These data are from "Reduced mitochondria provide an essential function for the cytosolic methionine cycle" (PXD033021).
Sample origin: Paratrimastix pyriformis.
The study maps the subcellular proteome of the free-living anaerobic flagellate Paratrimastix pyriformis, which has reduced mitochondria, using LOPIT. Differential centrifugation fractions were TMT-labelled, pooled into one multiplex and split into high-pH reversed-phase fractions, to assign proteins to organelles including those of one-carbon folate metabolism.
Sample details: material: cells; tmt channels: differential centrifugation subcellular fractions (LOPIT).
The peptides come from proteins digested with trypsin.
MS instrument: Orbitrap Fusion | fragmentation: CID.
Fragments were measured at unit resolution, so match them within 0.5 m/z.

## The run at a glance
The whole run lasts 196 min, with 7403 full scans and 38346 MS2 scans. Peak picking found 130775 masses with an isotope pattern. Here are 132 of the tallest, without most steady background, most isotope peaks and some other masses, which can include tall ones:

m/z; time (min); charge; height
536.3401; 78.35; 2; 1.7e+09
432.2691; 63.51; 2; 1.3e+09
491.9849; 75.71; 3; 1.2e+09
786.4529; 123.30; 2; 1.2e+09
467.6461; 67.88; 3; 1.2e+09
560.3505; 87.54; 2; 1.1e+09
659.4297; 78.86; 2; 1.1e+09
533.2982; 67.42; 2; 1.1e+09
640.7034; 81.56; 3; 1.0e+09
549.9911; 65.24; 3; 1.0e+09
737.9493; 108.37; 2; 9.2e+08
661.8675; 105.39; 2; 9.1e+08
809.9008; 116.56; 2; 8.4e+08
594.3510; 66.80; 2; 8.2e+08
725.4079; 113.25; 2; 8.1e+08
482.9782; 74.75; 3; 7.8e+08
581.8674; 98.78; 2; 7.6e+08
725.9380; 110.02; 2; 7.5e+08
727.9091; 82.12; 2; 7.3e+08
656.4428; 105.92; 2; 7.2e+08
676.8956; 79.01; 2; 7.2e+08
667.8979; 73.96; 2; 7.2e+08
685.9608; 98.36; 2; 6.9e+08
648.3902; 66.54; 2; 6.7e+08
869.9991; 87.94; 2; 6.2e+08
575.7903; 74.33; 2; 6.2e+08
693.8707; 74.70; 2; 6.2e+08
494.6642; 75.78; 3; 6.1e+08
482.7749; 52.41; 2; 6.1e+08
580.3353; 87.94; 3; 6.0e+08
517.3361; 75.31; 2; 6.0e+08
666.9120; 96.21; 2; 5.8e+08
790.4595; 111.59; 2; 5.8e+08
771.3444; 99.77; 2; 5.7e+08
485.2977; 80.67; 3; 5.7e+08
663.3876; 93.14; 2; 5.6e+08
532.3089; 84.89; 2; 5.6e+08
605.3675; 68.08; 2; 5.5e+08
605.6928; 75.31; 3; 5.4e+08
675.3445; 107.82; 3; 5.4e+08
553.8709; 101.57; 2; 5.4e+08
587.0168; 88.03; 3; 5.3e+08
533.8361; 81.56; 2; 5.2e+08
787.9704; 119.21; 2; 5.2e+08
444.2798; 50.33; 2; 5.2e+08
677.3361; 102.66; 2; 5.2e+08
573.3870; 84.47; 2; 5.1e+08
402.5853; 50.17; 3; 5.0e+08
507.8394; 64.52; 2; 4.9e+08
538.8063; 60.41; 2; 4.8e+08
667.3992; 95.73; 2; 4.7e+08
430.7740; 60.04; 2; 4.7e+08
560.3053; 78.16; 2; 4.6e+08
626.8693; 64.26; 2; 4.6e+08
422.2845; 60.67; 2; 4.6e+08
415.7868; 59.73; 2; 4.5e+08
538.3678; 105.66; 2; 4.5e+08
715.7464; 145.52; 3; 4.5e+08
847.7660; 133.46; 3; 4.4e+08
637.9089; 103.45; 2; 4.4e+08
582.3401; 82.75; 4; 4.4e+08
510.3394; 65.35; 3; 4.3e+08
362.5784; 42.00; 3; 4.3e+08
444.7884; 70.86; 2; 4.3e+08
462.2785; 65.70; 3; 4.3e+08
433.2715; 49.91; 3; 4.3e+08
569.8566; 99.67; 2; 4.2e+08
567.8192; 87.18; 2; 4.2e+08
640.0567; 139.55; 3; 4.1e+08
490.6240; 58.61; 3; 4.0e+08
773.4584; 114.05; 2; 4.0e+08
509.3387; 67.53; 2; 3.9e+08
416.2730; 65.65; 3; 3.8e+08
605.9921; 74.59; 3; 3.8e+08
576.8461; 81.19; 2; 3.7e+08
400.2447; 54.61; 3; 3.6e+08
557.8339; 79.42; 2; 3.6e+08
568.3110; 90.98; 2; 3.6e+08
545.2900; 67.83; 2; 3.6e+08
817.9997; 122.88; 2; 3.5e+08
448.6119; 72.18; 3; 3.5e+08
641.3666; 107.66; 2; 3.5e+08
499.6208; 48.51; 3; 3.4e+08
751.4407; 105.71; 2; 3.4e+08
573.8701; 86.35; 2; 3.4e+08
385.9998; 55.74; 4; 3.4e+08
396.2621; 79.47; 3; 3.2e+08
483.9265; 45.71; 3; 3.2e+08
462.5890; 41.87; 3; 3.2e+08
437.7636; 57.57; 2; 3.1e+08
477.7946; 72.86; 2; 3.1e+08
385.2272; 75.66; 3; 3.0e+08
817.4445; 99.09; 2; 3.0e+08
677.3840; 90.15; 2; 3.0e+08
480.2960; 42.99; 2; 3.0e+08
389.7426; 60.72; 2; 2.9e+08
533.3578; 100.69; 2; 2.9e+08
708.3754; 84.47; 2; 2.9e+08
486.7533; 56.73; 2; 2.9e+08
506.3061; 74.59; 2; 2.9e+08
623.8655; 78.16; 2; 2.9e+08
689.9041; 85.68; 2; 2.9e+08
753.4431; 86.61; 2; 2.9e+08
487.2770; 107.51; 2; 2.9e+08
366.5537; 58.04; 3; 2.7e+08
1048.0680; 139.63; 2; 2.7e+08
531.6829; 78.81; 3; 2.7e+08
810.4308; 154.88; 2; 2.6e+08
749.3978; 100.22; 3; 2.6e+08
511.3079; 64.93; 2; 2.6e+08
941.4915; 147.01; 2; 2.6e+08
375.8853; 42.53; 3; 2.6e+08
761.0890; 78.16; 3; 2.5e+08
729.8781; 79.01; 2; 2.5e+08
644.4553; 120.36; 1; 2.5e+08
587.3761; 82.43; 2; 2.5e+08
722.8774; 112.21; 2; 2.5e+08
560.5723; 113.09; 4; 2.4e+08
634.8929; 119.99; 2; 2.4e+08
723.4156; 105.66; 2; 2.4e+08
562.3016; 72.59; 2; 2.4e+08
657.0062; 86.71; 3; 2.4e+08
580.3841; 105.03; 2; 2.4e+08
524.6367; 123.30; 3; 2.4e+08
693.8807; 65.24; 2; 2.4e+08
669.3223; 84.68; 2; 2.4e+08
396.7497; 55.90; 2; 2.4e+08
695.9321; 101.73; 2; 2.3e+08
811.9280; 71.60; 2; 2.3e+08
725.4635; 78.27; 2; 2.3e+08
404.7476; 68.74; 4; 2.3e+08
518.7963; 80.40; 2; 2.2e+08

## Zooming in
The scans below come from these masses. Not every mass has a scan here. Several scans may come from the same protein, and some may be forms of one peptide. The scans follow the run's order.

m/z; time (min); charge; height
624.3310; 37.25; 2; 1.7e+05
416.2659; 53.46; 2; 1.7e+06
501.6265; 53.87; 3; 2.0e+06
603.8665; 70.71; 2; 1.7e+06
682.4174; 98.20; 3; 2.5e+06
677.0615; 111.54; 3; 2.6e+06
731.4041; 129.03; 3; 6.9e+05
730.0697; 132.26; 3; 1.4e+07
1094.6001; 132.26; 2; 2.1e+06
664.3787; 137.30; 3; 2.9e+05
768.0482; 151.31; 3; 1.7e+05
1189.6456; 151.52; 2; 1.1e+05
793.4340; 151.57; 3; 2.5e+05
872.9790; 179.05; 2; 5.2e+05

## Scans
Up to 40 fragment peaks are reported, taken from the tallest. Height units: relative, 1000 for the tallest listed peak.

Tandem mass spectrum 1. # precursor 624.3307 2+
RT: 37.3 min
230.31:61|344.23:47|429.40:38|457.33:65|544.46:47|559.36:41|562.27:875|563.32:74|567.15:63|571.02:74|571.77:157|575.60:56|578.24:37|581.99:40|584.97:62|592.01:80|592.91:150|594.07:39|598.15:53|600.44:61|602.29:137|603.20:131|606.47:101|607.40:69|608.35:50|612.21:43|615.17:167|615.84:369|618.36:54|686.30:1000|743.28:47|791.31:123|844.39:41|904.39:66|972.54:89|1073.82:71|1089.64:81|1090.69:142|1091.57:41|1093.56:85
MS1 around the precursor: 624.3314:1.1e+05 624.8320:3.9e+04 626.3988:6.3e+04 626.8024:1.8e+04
Interpretation: [+229.1629]-NINDGTQTR
Chance of being right: 99%
Protein: Dipeptidyl-peptidase 4 (PAPYR_119, A0ABQ8UZB7)
Labelled peaks: b1 (344.23), a2 (429.40), b2 (457.33), y5 (562.27), y5 M+1 (563.32), p-H2O 2+ (615.17), b4 (686.30), b5 (743.28), y7 (791.31), b6 (844.39), y8 (904.39), b7 (972.54)

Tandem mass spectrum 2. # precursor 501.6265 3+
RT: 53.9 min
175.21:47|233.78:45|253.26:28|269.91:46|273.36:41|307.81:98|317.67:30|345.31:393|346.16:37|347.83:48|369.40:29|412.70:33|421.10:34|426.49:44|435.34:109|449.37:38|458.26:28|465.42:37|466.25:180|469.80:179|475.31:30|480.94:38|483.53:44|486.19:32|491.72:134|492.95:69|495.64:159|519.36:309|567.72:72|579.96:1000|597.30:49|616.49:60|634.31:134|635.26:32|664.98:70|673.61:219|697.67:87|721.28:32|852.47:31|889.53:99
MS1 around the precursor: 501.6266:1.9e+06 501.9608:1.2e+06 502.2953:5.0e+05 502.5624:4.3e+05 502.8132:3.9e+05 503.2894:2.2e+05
Interpretation: [+229.1629]-DLRPASPAPPPR
Chance of being right: 99%
Protein: Calponin-homology (CH) domain-containing protein (PAPYR_3192, A0ABQ8UUY8)
Labelled peaks: y1 (175.21), y4 2+ (233.78), b3 2+ (307.81), y6 2+ (317.67), b1 (345.31), y3 (369.40), b6 2+ (435.34), y4-NH3 (449.37), b2 (458.26), y4 (466.25), p-H2O 3+ (495.64), b8 2+ or y5-H2O (519.36), y11 2+ (579.96), b3-NH3 (597.30), b10 2+ (616.49), y6 (634.31), y6 M+1 (635.26), b11 2+ (664.98), y9 (889.53)

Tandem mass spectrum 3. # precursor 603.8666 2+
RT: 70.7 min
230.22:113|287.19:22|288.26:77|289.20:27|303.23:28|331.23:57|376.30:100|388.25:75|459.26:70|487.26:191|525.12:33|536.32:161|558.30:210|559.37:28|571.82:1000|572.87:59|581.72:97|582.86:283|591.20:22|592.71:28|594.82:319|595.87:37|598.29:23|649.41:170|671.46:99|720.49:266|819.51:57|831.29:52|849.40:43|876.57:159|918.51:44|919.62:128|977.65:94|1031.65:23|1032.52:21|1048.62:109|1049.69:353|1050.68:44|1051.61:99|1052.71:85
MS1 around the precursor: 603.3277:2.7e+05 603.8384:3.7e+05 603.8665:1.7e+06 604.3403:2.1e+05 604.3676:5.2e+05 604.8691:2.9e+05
Interpretation: [+229.1629]-TGVALC[+57.0215]K[+229.1629]
Chance of being right: 99%
Protein: Calponin-homology (CH) domain-containing protein (PAPYR_3192, A0ABQ8UUY8)
Labelled peaks: a1 (303.23), b1 (331.23), y1 (376.30), b2 (388.25), a3 (459.26), b3 (487.26), y2 (536.32), b4 (558.30), b4 M+1 (559.37), p-H2O 2+ (594.82), y3 (649.41), b5 (671.46), y4 (720.49), y5 (819.51), y6 (876.57)

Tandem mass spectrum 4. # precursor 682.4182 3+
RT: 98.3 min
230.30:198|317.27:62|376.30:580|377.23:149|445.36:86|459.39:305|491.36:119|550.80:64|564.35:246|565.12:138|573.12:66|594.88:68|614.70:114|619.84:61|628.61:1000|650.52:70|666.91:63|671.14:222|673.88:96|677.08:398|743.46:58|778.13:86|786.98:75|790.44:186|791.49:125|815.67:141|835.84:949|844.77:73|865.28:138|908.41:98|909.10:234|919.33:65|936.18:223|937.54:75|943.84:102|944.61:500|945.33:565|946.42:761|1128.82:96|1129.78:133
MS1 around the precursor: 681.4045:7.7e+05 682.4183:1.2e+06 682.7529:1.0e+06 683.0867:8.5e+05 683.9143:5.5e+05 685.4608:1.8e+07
Interpretation: [+229.1629]-SVGSK[+229.1629]PLQIWDK[+229.1629]
Chance of being right: 99%
Protein: Cilia- and flagella-associated protein 20 (PAPYR_8917, A0ABQ8U9N9)
Labelled peaks: b1 (317.27), y1 (376.30), y1 M+1 (377.23), a3 (445.36), b5 2+ (459.39), y2 (491.36), b7 2+ (564.35), b8 2+ (628.61), y8 2+ (743.46), b10 2+ or y9-H2O 2+ (778.13), y9 2+ (786.98), y4 (790.44), y10 2+ (815.67), b11 2+ (835.84), y11 2+ (865.28), y7 (1128.82)

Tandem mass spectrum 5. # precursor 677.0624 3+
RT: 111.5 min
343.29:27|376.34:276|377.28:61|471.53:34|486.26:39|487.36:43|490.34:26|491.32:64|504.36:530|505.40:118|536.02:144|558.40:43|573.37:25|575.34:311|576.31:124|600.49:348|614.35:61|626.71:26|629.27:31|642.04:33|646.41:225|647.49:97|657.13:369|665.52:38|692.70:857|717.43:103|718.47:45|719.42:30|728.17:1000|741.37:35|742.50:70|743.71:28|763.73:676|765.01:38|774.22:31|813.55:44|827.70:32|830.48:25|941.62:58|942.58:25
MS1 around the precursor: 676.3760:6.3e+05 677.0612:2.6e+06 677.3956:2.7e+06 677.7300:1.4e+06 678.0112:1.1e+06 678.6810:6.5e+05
Interpretation: [+229.1629]-ASLIQAQEELAAAQK[+229.1629]
Chance of being right: 99%
Protein: Uncharacterized protein (PAPYR_6590, A0ABQ8UEW2)
Labelled peaks: y1 (376.34), y1 M+1 (377.28), y2-NH3 (487.36), y2 (504.36), y2 M+1 (505.40), b8 2+ or y8-H2O 2+ (536.02), y3-NH3 (558.40), y3 (575.34), y3 M+1 (576.31), b9 2+ (600.49), b4 (614.35), y4 (646.41), y4 M+1 (647.49), b10 2+ (657.13), b11 2+ (692.70), y5 (717.43), y5 M+1 (718.47), b12 2+ (728.17), b5 (742.50), b13 2+ (763.73), y12 2+ (765.01), y6 (830.48), b7 (941.62)

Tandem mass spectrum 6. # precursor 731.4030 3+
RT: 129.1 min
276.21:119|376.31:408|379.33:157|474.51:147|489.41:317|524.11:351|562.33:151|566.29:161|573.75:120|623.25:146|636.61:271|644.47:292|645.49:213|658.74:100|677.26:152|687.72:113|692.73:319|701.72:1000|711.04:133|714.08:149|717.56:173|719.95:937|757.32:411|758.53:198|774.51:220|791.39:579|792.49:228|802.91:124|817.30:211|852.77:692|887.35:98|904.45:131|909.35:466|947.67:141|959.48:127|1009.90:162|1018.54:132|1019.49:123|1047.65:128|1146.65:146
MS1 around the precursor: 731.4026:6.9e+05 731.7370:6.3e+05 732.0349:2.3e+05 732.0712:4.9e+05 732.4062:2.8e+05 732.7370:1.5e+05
Against scan 1, this peptide measures about 944.54 Da heavier. Shared peaks include that scan's y5, y7 and y8.
Interpretation: [+229.1629]-VTTLLW[+3.9949]VQNINDGTQTR
Chance of being right: 90%
Protein: Dipeptidyl-peptidase 4 (PAPYR_119, A0ABQ8UZB7)
Labelled peaks: y2 (276.21), b5 2+ (379.33), b6 2+ (474.51), y5 (562.33), y10 2+ (573.75), y11 2+ (623.25), b4 (644.47), y6 (677.26), b10-H2O 2+ (692.73), b10 2+ (701.72), y7 (791.39), y7 M+1 (792.49), y8 (904.45), b6 (947.67), b15 2+ (959.48), b16 2+ (1009.90), y9 (1018.54), y10 (1146.65)

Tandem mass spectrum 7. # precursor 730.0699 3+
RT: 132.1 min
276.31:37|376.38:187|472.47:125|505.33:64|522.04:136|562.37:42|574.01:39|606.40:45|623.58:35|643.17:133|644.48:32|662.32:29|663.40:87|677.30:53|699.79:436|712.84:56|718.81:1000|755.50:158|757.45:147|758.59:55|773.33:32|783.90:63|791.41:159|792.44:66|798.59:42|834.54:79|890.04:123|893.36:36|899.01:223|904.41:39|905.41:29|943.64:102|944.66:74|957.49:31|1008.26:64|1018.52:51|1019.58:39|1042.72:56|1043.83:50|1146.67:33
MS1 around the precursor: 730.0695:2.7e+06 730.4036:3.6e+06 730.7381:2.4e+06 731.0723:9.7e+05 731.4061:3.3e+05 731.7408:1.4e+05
Compared with scan 6, this peptide measures about 4.00 Da lighter. Shared peaks include that scan's y5, y6, y7, y8, y9, y10, y10 2+ and y11 2+. Moved by the same mass, divided by the ion's charge: scan 6's b6 to 943.64, b6 2+ to 472.47, b10 2+ to 699.79.
Interpretation: [+229.1629]-VTTLLWVQNINDGTQTR
Chance of being right: 99%
Protein: Dipeptidyl-peptidase 4 (PAPYR_119, A0ABQ8UZB7)
Labelled peaks: y2 (276.31), b6 2+ (472.47), y4 (505.33), b7 2+ (522.04), y5 (562.37), y10 2+ (574.01), y11 2+ (623.58), b9 2+ (643.17), b4 (644.48), y6 (677.30), b10 2+ (699.79), b5 (757.45), b5 M+1 (758.59), y7 (791.41), y7 M+1 (792.44), y8 (904.41), b6 (943.64), b6 M+1 (944.66), y9 (1018.52), y9 M+1 (1019.58), b7 (1042.72), y10 (1146.67)

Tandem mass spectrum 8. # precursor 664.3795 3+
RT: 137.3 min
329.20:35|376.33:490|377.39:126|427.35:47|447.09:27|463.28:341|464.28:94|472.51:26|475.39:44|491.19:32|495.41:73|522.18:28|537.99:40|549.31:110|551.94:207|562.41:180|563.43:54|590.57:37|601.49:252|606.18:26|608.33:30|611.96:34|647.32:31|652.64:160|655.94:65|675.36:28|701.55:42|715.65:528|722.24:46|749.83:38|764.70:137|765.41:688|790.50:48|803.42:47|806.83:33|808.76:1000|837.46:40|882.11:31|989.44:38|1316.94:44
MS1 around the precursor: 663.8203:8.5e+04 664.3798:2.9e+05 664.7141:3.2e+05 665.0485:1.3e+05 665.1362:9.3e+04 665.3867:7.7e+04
Interpretation: [+229.1629]-SGSN[+0.9840]QVWIVDIVSK[+229.1629]
Chance of being right: 50%
Other contenders: [+229.1629]-SGSNQ[+0.9840]VWIVDIVSK[+229.1629], probability 45%
Protein: Dipeptidyl-peptidase 4 (PAPYR_119, A0ABQ8UZB7)
Labelled peaks, assuming the first: y1 (376.33), y1 M+1 (377.39), y2 (463.28), y2 M+1 (464.28), b7 2+ (495.41), b8 2+ (551.94), y3 (562.41), y3 M+1 (563.43), b9 2+ (601.49), y4 (675.36), b11 2+ (715.65), b12 2+ (765.41), y5 (790.50), b6 (803.42), b13 2+ (808.76), b7 (989.44)

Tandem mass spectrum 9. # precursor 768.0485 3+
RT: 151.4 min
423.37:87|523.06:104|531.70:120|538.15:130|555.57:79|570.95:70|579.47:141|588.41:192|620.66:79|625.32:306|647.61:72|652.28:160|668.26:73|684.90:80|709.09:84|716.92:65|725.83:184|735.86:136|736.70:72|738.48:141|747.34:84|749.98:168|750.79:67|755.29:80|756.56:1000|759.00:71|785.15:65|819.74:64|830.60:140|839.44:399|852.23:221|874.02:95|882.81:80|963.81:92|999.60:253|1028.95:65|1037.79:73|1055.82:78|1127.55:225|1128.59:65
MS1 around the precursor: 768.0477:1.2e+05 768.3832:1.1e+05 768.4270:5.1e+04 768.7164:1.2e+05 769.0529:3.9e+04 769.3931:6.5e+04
Interpretation: [+229.1629]-LDDGW[+3.9949]NQIQFNLSDFTR
Chance of being right: 80%
Protein: Cilia- and flagella-associated protein 20 (PAPYR_8917, A0ABQ8U9N9), if the peptide is right
Labelled peaks: y3 (423.37), y4 (538.15), b8-H2O 2+ (579.47), b8 2+ (588.41), y5 (625.32), b9 2+ (652.28), y11 2+ (684.90), b10-H2O 2+ (716.92), b10 2+ (725.83), y6 (738.48), b12-H2O 2+ (830.60), b12 2+ (839.44), y7 (852.23), b13-H2O 2+ (874.02), y8 (999.60), y9 (1127.55), y9 M+1 (1128.59)

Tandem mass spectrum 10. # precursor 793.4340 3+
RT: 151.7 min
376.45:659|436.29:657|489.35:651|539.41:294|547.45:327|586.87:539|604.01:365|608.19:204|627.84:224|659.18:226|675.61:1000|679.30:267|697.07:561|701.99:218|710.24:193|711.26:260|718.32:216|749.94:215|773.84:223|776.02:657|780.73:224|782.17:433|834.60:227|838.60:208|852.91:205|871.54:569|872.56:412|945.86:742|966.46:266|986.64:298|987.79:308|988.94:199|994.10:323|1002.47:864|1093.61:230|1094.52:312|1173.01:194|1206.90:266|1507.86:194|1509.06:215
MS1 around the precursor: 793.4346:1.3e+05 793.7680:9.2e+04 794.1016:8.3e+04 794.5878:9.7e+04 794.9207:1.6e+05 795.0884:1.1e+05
Interpretation: [+229.1629]-TNMVPTGYLWDPDGLIK[+229.1629]
Chance of being right: 99%
Protein: Calponin-homology (CH) domain-containing protein (PAPYR_3192, A0ABQ8UUY8)
Labelled peaks: y1 (376.45), y6 2+ (436.29), y2 (489.35), b8 2+ (547.45), y8 2+ (586.87), b9 2+ (604.01), b4 (675.61), b10 2+ (697.07), y13 2+ (852.91), y6 (871.54), b15 2+ (945.86), y7 (986.64), b16 2+ (1002.47), b8 (1093.61), b9 (1206.90), b11 (1507.86)

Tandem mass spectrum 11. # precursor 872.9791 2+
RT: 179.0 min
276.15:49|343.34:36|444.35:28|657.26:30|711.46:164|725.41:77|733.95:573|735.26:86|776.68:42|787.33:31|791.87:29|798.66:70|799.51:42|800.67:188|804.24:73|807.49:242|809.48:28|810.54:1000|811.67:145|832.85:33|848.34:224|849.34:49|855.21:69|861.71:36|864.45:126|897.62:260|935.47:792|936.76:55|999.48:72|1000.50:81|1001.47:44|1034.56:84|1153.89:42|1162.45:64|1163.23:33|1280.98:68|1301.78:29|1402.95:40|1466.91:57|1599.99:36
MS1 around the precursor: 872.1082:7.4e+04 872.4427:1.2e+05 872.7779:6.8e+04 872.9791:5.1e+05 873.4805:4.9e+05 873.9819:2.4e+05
Interpretation: [+229.1629]-ITGPIVSPDGNWFL
Chance of being right: 99%
Protein: Dipeptidyl-peptidase 4 (PAPYR_119, A0ABQ8UZB7)
Labelled peaks: b1 (343.34), b2 (444.35), b5 (711.46), b6 (810.54), b6 M+1 (811.67), y7 (848.34), y7 M+1 (849.34), b7 (897.62), y8 (935.47), y9 (1034.56), y12 (1301.78), b12 (1466.91)

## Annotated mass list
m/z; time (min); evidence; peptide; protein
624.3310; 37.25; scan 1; [+229.1629]-NINDGTQTR; Dipeptidyl-peptidase 4 (A0ABQ8UZB7)
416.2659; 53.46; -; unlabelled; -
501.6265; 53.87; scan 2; [+229.1629]-DLRPASPAPPPR; Calponin-homology (CH) domain-containing protein (A0ABQ8UUY8)
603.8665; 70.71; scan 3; [+229.1629]-TGVALC[+57.0215]K[+229.1629]; Calponin-homology (CH) domain-containing protein (A0ABQ8UUY8)
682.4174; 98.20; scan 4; [+229.1629]-SVGSK[+229.1629]PLQIWDK[+229.1629]; Cilia- and flagella-associated protein 20 (A0ABQ8U9N9)
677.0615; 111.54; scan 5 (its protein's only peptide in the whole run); [+229.1629]-ASLIQAQEELAAAQK[+229.1629]; Uncharacterized protein (A0ABQ8UEW2) (rests on one peptide)
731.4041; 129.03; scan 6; [+229.1629]-VTTLLW[+3.9949]VQNINDGTQTR; Dipeptidyl-peptidase 4 (A0ABQ8UZB7)
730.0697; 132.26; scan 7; [+229.1629]-VTTLLWVQNINDGTQTR; Dipeptidyl-peptidase 4 (A0ABQ8UZB7)
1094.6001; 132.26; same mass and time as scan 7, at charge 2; [+229.1629]-VTTLLWVQNINDGTQTR; Dipeptidyl-peptidase 4 (A0ABQ8UZB7)
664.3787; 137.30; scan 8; [+229.1629]-SGSN[+0.9840]QVWIVDIVSK[+229.1629] (site uncertain); Dipeptidyl-peptidase 4 (A0ABQ8UZB7)
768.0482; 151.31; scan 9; [+229.1629]-LDDGW[+3.9949]NQIQFNLSDFTR (uncertain); Cilia- and flagella-associated protein 20 (A0ABQ8U9N9), if the peptide is right
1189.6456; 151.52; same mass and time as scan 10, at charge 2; [+229.1629]-TNMVPTGYLWDPDGLIK[+229.1629]; Calponin-homology (CH) domain-containing protein (A0ABQ8UUY8)
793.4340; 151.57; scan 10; [+229.1629]-TNMVPTGYLWDPDGLIK[+229.1629]; Calponin-homology (CH) domain-containing protein (A0ABQ8UUY8)
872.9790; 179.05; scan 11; [+229.1629]-ITGPIVSPDGNWFL; Dipeptidyl-peptidase 4 (A0ABQ8UZB7)

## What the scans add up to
- Scans 1, 6, 7, 8 and 11: 4 peptides of Dipeptidyl-peptidase 4 (PAPYR_119, A0ABQ8UZB7). These scans cover residues 32-45, 58-74 and 102-115 of its 741 residues.
- Scans 2, 3 and 10: 3 peptides of Calponin-homology (CH) domain-containing protein (PAPYR_3192, A0ABQ8UUY8). These scans cover residues 199-210, 336-342 and 555-571 of its 1392 residues.